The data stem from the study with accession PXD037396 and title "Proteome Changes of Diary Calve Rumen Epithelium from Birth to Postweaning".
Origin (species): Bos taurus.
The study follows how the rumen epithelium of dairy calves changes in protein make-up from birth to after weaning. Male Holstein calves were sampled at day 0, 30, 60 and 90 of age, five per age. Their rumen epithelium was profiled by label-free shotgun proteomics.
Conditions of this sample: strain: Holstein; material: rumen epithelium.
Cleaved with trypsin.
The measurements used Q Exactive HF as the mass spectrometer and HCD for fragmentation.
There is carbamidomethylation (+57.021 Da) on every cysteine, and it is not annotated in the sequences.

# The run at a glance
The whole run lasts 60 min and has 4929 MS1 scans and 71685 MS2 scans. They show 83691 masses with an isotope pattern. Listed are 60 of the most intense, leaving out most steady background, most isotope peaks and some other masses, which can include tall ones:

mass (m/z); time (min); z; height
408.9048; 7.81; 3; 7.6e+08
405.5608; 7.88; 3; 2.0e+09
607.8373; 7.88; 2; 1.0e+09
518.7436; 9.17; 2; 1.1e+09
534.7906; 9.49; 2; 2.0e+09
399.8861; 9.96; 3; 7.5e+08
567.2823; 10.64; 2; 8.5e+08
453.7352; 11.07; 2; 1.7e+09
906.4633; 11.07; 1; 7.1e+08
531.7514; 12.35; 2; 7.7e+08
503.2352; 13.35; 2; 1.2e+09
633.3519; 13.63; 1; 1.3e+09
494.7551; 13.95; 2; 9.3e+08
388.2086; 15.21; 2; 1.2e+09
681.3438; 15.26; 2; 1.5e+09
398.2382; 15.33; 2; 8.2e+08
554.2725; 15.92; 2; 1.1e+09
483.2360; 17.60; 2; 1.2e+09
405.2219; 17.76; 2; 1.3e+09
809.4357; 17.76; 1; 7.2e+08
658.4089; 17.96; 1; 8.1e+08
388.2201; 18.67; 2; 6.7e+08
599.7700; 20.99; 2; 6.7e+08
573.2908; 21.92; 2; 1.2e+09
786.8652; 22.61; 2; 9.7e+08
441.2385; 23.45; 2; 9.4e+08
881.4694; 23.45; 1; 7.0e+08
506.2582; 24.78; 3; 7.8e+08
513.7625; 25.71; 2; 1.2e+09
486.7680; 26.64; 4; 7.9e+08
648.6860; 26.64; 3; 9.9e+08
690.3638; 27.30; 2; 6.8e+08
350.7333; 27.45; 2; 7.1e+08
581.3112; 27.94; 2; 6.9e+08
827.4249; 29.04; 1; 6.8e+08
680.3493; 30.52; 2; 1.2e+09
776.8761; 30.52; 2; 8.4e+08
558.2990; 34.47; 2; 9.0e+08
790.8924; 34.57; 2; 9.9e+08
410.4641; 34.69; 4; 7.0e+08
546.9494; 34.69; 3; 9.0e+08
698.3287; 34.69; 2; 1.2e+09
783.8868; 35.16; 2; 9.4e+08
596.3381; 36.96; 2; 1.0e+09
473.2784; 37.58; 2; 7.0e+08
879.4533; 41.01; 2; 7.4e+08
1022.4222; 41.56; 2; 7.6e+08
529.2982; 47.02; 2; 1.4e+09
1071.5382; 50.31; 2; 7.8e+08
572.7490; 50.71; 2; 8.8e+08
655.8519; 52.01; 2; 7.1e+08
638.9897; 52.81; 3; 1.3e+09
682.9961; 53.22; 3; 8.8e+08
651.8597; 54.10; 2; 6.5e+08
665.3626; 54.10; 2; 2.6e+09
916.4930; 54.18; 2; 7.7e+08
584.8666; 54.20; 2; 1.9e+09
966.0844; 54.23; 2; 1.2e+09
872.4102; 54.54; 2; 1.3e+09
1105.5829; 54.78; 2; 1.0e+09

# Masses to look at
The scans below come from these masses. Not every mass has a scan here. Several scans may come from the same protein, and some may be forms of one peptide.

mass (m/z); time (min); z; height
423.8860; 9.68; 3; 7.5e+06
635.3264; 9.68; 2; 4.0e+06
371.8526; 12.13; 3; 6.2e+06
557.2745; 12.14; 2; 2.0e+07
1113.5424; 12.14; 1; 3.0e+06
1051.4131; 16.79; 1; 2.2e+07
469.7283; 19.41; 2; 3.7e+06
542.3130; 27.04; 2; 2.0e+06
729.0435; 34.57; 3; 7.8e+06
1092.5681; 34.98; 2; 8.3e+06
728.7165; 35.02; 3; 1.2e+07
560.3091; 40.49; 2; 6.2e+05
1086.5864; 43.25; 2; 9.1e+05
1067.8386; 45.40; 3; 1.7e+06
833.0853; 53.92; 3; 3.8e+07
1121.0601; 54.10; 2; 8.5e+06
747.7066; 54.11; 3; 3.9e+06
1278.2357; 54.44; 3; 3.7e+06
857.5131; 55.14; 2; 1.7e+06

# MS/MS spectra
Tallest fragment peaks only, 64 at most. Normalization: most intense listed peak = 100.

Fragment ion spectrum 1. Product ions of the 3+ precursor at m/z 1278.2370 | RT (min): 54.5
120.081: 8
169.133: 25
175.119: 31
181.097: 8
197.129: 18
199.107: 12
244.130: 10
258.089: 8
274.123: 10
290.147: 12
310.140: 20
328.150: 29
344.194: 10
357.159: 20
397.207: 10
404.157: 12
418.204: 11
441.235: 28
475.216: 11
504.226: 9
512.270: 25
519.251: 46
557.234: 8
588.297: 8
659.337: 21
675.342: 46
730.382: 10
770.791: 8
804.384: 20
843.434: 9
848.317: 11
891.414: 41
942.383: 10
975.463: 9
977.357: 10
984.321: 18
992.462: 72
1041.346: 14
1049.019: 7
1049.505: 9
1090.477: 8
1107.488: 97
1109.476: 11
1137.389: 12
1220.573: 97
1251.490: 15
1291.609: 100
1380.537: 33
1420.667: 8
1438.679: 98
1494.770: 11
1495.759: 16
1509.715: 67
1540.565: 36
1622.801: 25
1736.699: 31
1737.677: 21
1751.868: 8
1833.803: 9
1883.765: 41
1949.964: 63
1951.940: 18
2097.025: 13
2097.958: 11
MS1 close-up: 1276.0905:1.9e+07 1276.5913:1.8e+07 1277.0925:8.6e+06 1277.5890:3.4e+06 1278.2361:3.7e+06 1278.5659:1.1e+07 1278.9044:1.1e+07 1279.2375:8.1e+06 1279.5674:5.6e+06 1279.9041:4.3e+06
Rank 1: DKCPCCYGPLECPVFPTELAFALDTSEGVTQDR (very strong, 99%)
From: Collagen type VI alpha 3 chain (COL6A3, A0AAA9TAB4)
Peak labels: {"immonium F": 120.081, "internal-PV-CO": 169.133, "y(1)": 175.119, "internal-PT-H2O": 181.097, "internal-PV": 197.129, "internal-PT": 199.107, "b(2)": 244.130, "internal-CP": 258.089, "y(2)": 290.147, "internal-PTE-H2O": 310.140, "internal-PTE": 328.150, "internal-PVF": 344.194, "internal-CPV": 357.159, "internal-GPLE": 397.207, "b(3)": 404.157, "y(3)": 418.204, "internal-PTEL": 441.235, "internal-FPTE": 475.216, "internal-CPVF": 504.226, "internal-PTELA": 512.270, "y(4)": 519.251, "internal-PTELAF": 659.337, "y(6)": 675.342, "b(12)^2+": 770.791, "y(7)": 804.384, "y(8)": 891.414, "b(15)^2+": 942.383, "y(18)^2+": 975.463, "y(9)": 992.462, "b(8)": 1041.346, "y(19)^2+": 1049.019, "y(10)": 1107.488, "y(11)": 1220.573, "b(10)": 1251.490, "y(12)": 1291.609, "b(11)": 1380.537, "y(13)-H2O": 1420.667, "y(13)": 1438.679, "y(14)": 1509.715, "b(12)": 1540.565, "y(15)": 1622.801, "b(14)": 1736.699, "b(15)": 1883.765, "y(18)": 1949.964, "y(19)": 2097.025}

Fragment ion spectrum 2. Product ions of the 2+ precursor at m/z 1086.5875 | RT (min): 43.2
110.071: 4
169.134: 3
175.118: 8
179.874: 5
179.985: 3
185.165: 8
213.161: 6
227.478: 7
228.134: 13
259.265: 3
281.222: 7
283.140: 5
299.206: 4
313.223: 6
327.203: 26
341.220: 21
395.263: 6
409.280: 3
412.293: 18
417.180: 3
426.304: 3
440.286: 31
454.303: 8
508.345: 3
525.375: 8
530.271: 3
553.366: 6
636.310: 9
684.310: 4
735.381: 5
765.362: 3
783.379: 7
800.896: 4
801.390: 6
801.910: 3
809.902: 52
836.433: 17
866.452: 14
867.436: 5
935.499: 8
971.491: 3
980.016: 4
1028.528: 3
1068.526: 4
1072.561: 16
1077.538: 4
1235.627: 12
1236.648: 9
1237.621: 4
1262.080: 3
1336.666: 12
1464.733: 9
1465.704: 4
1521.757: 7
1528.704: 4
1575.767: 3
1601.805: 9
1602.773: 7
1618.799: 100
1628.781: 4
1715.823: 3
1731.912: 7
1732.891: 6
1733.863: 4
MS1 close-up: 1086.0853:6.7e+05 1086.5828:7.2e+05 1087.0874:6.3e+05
Rank 1: VIGGLLPGQTYHVTVTCSLR at M+1 (very strong, 99%)
From: Collagen type VI alpha 3 chain (COL6A3, A0AAA9TAB4)
Peak labels: {"immonium H": 110.071, "y(1)": 175.118, "a(2)": 185.165, "b(2)": 213.161, "internal-IGG": 228.134, "internal-PGQ": 283.140, "a(4)": 299.206, "b(4)": 327.203, "internal-IGGL": 341.220, "a(5)": 412.293, "b(5)": 440.286, "a(6)": 525.375, "b(6)": 553.366, "y(5)": 636.310, "internal-PGQTYH": 684.310, "y(6)": 735.381, "y(14)-H2O^2+": 800.896, "y(14)-NH3^2+": 801.390, "y(14)^2+": 809.902, "y(7)": 836.433, "y(15)^2+": 866.452, "y(8)": 935.499, "y(18)-NH3^2+": 971.491, "y(18)^2+": 980.016, "y(9)": 1072.561, "y(10)": 1235.627, "y(11)": 1336.666, "y(12)": 1464.733, "y(13)": 1521.757, "y(14)-NH3": 1601.805, "y(14)": 1618.799, "y(15)": 1731.912}

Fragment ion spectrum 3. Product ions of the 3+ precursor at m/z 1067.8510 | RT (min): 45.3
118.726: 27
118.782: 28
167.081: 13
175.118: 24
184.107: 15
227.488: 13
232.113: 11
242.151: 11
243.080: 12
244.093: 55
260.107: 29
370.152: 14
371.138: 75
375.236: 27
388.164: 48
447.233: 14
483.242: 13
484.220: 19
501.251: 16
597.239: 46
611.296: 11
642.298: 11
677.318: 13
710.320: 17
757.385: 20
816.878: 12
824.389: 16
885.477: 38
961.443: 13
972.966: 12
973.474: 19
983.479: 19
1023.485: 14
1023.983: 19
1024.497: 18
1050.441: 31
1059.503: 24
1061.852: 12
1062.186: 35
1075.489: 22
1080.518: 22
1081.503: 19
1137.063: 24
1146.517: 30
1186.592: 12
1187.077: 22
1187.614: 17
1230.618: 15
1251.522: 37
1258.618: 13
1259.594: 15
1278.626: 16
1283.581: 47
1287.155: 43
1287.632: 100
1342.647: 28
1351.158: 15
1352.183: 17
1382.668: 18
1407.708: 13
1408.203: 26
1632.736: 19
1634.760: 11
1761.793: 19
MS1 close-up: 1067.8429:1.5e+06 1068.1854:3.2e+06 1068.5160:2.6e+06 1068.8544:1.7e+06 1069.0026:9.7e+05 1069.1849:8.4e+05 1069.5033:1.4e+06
Rank 1: QMQLQGGSVLNTGAALSYVHANHFTEAGGSR (very strong, 99%)
From: Collagen type VI alpha 3 chain (COL6A3, A0AAA9TAB4)
Peak labels: {"y(1)": 175.118, "a(2)": 232.113, "internal-QL": 242.151, "b(2)-NH3": 243.080, "b(2)": 260.107, "b(3)-H2O": 370.152, "b(3)-NH3": 371.138, "b(3)": 388.164, "y(5)": 447.233, "b(4)-H2O": 483.242, "b(4)-NH3": 484.220, "b(4)": 501.251, "b(5)-H2O": 611.296, "y(12)^2+": 642.298, "y(7)": 677.318, "y(15)^2+": 816.878, "y(8)": 824.389, "y(9)": 961.443, "y(19)^2+": 972.966, "y(19)^2+ isotope": 973.474, "y(20)^2+": 1023.485, "y(20)^2+ isotope": 1023.983, "p-H2O^3+": 1061.852, "p-NH3^3+": 1062.186, "y(10)": 1075.489, "y(21)^2+": 1080.518, "y(22)^2+": 1137.063, "y(11)": 1146.517, "y(23)^2+": 1186.592, "y(25)^2+": 1258.618, "y(26)-NH3^2+": 1278.626, "y(12)": 1283.581, "y(27)-NH3^2+": 1342.647, "y(27)^2+": 1351.158, "y(13)": 1382.668, "y(28)^2+": 1407.708, "y(28)^2+ isotope": 1408.203, "y(15)": 1632.736}

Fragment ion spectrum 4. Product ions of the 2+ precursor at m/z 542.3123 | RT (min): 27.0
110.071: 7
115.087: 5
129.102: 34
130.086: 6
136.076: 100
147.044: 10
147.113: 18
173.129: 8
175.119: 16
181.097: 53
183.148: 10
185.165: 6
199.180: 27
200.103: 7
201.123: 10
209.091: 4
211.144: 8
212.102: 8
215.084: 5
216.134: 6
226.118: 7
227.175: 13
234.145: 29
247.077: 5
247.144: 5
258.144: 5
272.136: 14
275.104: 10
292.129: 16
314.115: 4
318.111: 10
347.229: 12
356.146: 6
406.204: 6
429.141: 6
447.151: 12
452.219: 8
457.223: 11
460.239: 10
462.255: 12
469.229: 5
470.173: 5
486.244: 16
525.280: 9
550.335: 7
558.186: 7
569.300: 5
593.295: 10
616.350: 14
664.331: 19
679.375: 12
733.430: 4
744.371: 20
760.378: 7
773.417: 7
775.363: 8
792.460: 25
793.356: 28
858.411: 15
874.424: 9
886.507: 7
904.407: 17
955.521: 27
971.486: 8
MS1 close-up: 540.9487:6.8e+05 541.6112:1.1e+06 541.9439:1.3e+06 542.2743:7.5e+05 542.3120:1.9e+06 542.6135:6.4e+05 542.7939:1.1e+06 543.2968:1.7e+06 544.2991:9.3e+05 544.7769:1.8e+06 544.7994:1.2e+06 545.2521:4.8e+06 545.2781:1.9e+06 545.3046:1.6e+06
Rank 1: KYIEYLVR (very strong, 98%)
From: Collagen type VI alpha 3 chain (COL6A3, A0AAA9TAB4)
Peak labels: {"immonium Y": 136.076, "y(1)": 175.119, "y(4)": 550.335, "y(5)": 679.375, "y(6)": 792.460, "y(7)": 955.521}

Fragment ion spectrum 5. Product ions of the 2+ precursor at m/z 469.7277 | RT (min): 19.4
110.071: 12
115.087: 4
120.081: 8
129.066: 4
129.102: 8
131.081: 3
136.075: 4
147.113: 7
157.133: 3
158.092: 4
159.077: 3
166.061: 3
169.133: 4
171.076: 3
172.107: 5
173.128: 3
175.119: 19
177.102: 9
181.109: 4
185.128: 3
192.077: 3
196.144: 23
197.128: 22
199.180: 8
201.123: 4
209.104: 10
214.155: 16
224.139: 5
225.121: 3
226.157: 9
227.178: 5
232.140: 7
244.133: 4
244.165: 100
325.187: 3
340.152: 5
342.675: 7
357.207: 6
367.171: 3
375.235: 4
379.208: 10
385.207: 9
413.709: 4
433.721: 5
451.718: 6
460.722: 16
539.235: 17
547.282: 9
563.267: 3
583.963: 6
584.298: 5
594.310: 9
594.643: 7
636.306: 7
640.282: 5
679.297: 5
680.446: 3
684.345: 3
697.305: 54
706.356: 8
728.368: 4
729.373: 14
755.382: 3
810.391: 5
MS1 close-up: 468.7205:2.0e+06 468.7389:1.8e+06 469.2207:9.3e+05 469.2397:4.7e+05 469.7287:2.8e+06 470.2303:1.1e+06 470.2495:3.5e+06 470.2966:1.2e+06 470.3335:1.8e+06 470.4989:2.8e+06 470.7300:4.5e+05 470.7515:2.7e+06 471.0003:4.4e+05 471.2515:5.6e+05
Rank 1: QIGTCFGR (very strong, 99%)
From: Beta-defensin 6 (DEFB6, P46164) (or a close relative)
Peak labels: {"immonium F": 120.081, "y(1)-NH3": 158.092, "y(1)": 175.119, "a(2)": 214.155, "b(2)-H2O": 224.139, "b(2)-NH3": 225.121, "y(2)": 232.140, "y(6)-H2O^2+": 340.152, "y(3)": 379.208, "p-H2O^2+": 460.722, "y(4)": 539.235, "y(5)": 640.282, "y(6)-H2O": 679.297, "y(6)": 697.305, "y(7)": 810.391}

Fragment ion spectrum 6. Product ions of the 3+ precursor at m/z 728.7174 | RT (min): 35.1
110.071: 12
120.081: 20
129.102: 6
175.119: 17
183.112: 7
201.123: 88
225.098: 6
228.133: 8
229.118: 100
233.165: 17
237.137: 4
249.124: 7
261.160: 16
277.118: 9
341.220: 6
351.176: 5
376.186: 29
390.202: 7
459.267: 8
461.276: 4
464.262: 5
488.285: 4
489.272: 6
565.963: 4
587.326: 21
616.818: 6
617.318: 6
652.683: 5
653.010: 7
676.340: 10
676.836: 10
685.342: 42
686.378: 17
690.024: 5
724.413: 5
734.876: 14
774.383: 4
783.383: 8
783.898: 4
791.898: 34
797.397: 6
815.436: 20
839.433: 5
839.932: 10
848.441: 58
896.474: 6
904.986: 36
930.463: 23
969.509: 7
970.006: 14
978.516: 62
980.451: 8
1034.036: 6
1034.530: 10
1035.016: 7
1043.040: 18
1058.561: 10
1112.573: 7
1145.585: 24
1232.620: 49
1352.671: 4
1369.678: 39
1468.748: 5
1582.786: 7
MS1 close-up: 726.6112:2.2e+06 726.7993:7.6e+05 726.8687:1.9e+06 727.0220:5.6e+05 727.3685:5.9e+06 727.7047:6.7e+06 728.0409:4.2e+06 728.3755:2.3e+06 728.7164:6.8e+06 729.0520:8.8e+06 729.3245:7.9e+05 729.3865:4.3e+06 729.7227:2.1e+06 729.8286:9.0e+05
Rank 1: VEFLLNVHSSKDEVQNAVR (very strong, 99%)
From: Collagen type VI alpha 3 chain (COL6A3, A0AAA9TAB4)
Peak labels: {"immonium H": 110.071, "immonium F": 120.081, "y(1)": 175.119, "a(2)": 201.123, "internal-HS": 225.098, "internal-LN": 228.133, "b(2)": 229.118, "internal-FL-CO": 233.165, "internal-EF-CO": 249.124, "internal-FL": 261.160, "internal-EF": 277.118, "internal-LLN": 341.220, "internal-NVH": 351.176, "b(3)": 376.186, "internal-EFL": 390.202, "y(4)": 459.267, "a(4)": 461.276, "internal-LNVH": 464.262, "internal-FLLN": 488.285, "b(4)": 489.272, "y(5)": 587.326, "y(11)^2+": 616.818, "y(11)^2+ isotope": 617.318, "y(17)^3+": 652.683, "y(12)-H2O^2+": 676.340, "y(12)-H2O^2+ isotope": 676.836, "y(12)^2+": 685.342, "y(13)^2+": 734.876, "y(14)-NH3^2+": 783.383, "y(14)^2+": 791.898, "y(7)": 815.436, "y(15)-H2O^2+": 839.433, "y(15)-NH3^2+": 839.932, "y(15)^2+": 848.441, "y(16)-NH3^2+": 896.474, "y(16)^2+": 904.986, "y(8)": 930.463, "y(17)-H2O^2+": 969.509, "y(17)-NH3^2+": 970.006, "y(17)^2+": 978.516, "y(18)-H2O^2+": 1034.036, "y(18)-NH3^2+": 1034.530, "y(18)^2+": 1043.040, "y(9)": 1058.561, "y(10)": 1145.585, "y(11)": 1232.620, "b(12)-NH3": 1352.671, "y(12)": 1369.678, "y(13)": 1468.748, "y(14)": 1582.786}

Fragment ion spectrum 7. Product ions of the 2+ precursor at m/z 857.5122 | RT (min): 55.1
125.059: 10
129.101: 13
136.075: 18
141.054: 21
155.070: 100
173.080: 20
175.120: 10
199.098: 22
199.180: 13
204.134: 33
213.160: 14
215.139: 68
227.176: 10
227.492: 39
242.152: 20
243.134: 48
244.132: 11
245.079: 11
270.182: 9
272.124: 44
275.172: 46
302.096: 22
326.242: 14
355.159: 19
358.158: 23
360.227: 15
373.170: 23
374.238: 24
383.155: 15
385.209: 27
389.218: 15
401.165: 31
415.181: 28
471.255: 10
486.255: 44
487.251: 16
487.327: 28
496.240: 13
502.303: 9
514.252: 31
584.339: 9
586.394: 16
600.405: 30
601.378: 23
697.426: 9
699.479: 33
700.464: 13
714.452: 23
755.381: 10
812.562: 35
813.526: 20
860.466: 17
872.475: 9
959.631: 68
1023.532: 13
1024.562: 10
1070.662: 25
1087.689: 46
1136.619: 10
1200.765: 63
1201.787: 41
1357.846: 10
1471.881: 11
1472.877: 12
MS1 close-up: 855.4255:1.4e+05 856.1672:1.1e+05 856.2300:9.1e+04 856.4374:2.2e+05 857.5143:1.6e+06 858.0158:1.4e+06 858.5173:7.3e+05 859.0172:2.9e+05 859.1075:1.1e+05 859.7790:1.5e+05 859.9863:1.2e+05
Rank 1: IEDGVLQFLVLLVAGK (very strong, 99%)
From: Collagen type VI alpha 3 chain (COL6A3, A0AAA9TAB4)
Peak labels: {"y(1)-H2O": 129.101, "internal-LL-CO": 199.180, "y(2)": 204.134, "internal-VL": 213.160, "a(2)": 215.139, "internal-LL": 227.176, "internal-LQ": 242.152, "b(2)": 243.134, "internal-ED": 245.079, "internal-GVL": 270.182, "internal-DGV": 272.124, "y(3)": 275.172, "internal-EDG": 302.096, "internal-LVL": 326.242, "b(3)": 358.158, "internal-FLV": 360.227, "y(4)": 374.238, "internal-DGVL": 385.209, "internal-LQF": 389.218, "internal-EDGV": 401.165, "b(4)": 415.181, "a(5)": 486.255, "y(5)": 487.327, "b(5)-H2O": 496.240, "internal-LQFL": 502.303, "b(5)": 514.252, "y(6)": 600.405, "y(7)": 699.479, "b(7)": 755.381, "y(8)": 812.562, "y(9)": 959.631, "y(10)-NH3": 1070.662, "y(10)": 1087.689, "y(11)": 1200.765, "y(14)": 1471.881, "y(14) isotope": 1472.877}

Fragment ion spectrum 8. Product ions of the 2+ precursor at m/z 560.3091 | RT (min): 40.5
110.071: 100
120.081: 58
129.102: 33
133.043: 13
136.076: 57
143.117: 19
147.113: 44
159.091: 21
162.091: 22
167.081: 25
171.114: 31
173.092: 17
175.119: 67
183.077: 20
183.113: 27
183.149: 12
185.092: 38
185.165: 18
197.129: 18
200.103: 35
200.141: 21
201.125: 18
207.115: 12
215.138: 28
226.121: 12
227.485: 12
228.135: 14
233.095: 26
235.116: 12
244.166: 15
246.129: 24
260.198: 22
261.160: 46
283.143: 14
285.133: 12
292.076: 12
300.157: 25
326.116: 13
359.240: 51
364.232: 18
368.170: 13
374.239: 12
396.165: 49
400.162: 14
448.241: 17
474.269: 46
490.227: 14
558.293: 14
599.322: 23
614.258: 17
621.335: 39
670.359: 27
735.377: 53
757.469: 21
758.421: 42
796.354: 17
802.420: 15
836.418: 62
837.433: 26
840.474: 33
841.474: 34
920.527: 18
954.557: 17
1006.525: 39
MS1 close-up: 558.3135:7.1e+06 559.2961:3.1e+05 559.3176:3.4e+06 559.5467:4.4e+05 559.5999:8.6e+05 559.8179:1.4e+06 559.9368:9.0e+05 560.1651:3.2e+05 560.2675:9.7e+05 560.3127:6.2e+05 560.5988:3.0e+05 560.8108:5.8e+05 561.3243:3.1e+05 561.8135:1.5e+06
Rank 1: LGLTNFN(+0.98)AIR (very strong, 99%)
From: Collagen type VI alpha 3 chain (COL6A3, A0AAA9TAB4)
Peak labels: {"immonium F": 120.081, "a(2)": 143.117, "b(2)": 171.114, "y(1)": 175.119, "internal-N(+0.98)AI": 300.157, "y(3)": 359.240, "y(4)": 474.269, "y(5)": 621.335, "y(6)": 735.377, "y(7)": 836.418, "y(9)": 1006.525}

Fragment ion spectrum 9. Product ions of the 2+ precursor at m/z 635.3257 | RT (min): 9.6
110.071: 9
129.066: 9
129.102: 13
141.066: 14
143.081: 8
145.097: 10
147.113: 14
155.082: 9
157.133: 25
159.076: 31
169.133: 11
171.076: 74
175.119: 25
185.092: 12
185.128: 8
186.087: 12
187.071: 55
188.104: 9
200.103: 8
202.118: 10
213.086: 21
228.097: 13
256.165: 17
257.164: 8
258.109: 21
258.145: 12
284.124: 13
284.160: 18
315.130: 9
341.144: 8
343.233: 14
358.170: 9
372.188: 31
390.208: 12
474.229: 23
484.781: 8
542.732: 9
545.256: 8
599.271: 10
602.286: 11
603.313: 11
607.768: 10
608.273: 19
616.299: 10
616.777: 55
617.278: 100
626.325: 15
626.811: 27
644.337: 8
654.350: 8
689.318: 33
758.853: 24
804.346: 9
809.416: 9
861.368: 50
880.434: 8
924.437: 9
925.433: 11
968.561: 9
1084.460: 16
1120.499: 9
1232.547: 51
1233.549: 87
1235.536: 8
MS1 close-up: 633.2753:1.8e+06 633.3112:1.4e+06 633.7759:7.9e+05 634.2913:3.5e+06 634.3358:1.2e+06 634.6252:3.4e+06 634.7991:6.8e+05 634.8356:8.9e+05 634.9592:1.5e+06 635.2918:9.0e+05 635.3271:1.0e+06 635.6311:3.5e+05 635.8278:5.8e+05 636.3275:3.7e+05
Rank 1: RNHFVPEAGSR (strong, 90%)
From: Collagen type VI alpha 3 chain (COL6A3, A0AAA9TAB4)
Peak labels: {"immonium H": 110.071, "y(1)": 175.119, "y(4)": 390.208, "y(6)-NH3": 599.271, "y(6)": 616.299, "p-H2O^2+": 626.325, "p-NH3^2+": 626.811, "b(5)": 654.350, "b(7)": 880.434}

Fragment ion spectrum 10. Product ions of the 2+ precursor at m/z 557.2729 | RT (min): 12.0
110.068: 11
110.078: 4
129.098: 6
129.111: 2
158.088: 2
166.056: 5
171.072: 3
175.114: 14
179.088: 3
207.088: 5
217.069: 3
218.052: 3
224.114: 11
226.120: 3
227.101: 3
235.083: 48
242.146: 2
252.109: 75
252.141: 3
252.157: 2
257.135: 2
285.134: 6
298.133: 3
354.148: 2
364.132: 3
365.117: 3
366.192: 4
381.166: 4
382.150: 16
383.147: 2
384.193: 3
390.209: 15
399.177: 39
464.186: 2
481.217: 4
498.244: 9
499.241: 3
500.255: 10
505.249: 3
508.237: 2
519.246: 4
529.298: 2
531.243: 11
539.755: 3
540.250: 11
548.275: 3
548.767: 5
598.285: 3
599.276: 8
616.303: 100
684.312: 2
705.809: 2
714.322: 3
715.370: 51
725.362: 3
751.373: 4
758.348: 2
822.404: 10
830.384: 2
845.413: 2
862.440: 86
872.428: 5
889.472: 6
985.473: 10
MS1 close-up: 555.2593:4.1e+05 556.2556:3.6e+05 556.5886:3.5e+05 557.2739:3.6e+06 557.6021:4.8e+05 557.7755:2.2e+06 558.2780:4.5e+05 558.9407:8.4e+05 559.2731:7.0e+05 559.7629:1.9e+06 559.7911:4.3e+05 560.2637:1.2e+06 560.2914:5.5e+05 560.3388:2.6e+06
Against scan 9, this peptide measures about 156.11 Da lighter. Recurring here: scan 9's y(4) and y(6). Moved by the same mass: that scan's b(5) to 498.244 (b(4) here).
Rank 1: NHFVPEAGSR (very strong, 99%)
From: Collagen type VI alpha 3 chain (COL6A3, A0AAA9TAB4)
Peak labels: {"a(2)": 224.114, "internal-PE": 227.101, "b(2)-NH3": 235.083, "b(2)": 252.109, "internal-HF": 285.134, "b(3)-H2O": 381.166, "b(3)-NH3": 382.150, "y(4)": 390.209, "b(3)": 399.177, "b(4)-NH3": 481.217, "b(4)": 498.244, "y(9)^2+": 500.255, "y(5)": 519.246, "p-H2O^2+": 548.275, "p-NH3^2+": 548.767, "y(6)-H2O": 598.285, "y(6)-NH3": 599.276, "y(6)": 616.303, "y(7)": 715.370, "y(8)-NH3": 845.413, "y(8)": 862.440}

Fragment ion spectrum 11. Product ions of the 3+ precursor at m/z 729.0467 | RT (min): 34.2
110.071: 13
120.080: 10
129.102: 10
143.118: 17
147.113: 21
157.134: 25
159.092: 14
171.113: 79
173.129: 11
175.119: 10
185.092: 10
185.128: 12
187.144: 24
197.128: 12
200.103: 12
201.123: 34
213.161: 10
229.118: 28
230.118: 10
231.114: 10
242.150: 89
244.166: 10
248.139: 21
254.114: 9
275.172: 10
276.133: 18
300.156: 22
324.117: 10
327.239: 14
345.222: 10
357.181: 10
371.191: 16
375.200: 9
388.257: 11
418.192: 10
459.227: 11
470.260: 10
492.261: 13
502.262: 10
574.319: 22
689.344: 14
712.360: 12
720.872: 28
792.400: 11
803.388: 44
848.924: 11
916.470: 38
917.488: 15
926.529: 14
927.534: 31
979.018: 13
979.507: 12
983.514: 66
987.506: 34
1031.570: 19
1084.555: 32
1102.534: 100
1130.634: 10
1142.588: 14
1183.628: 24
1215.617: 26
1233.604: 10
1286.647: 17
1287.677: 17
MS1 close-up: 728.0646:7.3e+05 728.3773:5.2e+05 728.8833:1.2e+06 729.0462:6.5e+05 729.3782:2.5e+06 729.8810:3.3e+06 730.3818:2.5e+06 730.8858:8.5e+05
Rank 1: VEFLLNVHSSKDEVQN(+0.98)AVR (weak, 40%); else VEFLLNVHSSKDEVQ(+0.98)NAVR (very weak, 5%); else none of these (weak, 55%)
Localization is not certain.
From: Collagen type VI alpha 3 chain (COL6A3, A0AAA9TAB4), if the peptide is right
Peak labels for the leading candidate: {"immonium H": 110.071, "immonium F": 120.080, "y(1)": 175.119, "a(2)": 201.123, "b(2)": 229.118, "y(3)": 345.222, "y(14)^2+": 792.400, "y(15)^2+": 848.924, "y(17)^2+": 979.018, "y(11)-H2O": 1215.617, "y(11)": 1233.604}

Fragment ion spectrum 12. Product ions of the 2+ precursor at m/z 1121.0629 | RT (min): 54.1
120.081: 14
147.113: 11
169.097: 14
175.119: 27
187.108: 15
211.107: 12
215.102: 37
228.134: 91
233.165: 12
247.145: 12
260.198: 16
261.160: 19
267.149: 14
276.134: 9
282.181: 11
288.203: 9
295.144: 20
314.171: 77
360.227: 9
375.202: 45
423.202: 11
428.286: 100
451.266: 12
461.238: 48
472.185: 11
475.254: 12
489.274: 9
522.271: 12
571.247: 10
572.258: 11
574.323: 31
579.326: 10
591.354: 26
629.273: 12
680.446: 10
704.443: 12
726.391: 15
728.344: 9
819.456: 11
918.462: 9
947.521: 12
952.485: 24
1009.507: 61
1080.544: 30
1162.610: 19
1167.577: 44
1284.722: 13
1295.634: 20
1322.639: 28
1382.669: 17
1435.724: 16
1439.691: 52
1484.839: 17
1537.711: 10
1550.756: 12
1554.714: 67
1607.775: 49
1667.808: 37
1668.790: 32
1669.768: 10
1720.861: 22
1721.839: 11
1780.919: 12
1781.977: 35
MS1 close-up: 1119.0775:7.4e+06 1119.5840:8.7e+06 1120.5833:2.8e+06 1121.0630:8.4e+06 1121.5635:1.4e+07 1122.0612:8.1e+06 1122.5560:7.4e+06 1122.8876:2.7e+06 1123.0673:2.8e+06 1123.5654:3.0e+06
Rank 1: DVVFLIDGSQSAGPEFQYIR (very strong, 99%)
From: Collagen type VI alpha 3 chain (COL6A3, A0AAA9TAB4)
Peak labels: {"immonium F": 120.081, "y(1)": 175.119, "a(2)": 187.108, "b(2)": 215.102, "internal-FL-CO": 233.165, "internal-VF": 247.145, "internal-FL": 261.160, "internal-FQ": 276.134, "y(2)": 288.203, "b(3)": 314.171, "internal-VFL": 360.227, "y(3)": 451.266, "b(4)": 461.238, "internal-FLID": 489.274, "b(5)": 574.323, "y(4)": 579.326, "y(5)": 726.391, "y(7)": 952.485, "y(8)": 1009.507, "y(9)": 1080.544, "y(10)": 1167.577, "y(11)": 1295.634, "y(12)": 1382.669, "y(13)": 1439.691, "y(14)": 1554.714, "y(15)": 1667.808}

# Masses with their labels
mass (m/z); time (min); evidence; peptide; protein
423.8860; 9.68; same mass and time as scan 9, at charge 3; RNHFVPEAGSR; COL6A3
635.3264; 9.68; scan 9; RNHFVPEAGSR; COL6A3
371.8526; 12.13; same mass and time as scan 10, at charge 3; NHFVPEAGSR; COL6A3
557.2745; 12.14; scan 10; NHFVPEAGSR; COL6A3
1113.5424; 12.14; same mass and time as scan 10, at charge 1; NHFVPEAGSR; COL6A3
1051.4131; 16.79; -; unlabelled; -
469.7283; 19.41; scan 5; QIGTCFGR; DEFB6 (or a close relative)
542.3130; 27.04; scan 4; KYIEYLVR; COL6A3
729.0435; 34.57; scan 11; VEFLLNVHSSKDEVQN(+0.98)AVR (only a guess); COL6A3, if the peptide is right
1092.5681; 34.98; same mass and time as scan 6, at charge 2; VEFLLNVHSSKDEVQNAVR; COL6A3
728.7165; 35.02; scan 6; VEFLLNVHSSKDEVQNAVR; COL6A3
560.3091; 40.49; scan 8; LGLTNFN(+0.98)AIR; COL6A3
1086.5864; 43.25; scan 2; VIGGLLPGQTYHVTVTCSLR at M+1; COL6A3
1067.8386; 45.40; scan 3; QMQLQGGSVLNTGAALSYVHANHFTEAGGSR; COL6A3
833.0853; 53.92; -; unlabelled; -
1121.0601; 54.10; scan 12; DVVFLIDGSQSAGPEFQYIR; COL6A3
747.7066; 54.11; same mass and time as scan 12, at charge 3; DVVFLIDGSQSAGPEFQYIR; COL6A3
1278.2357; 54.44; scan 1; DKCPCCYGPLECPVFPTELAFALDTSEGVTQDR; COL6A3
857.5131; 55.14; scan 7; IEDGVLQFLVLLVAGK; COL6A3

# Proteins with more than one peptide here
- Scans 1, 2, 3, 4, 6, 7, 8, 9, 10 and 12: 10 peptides of Collagen type VI alpha 3 chain (COL6A3, A0AAA9TAB4). These scans cover residues 285-294, 537-567, 765-780, 1062-1081, 1111-1129, 1557-1567, 2214-2246, 2469-2476 and 2927-2946 of its 3061 residues. Scan 11 may belong here too.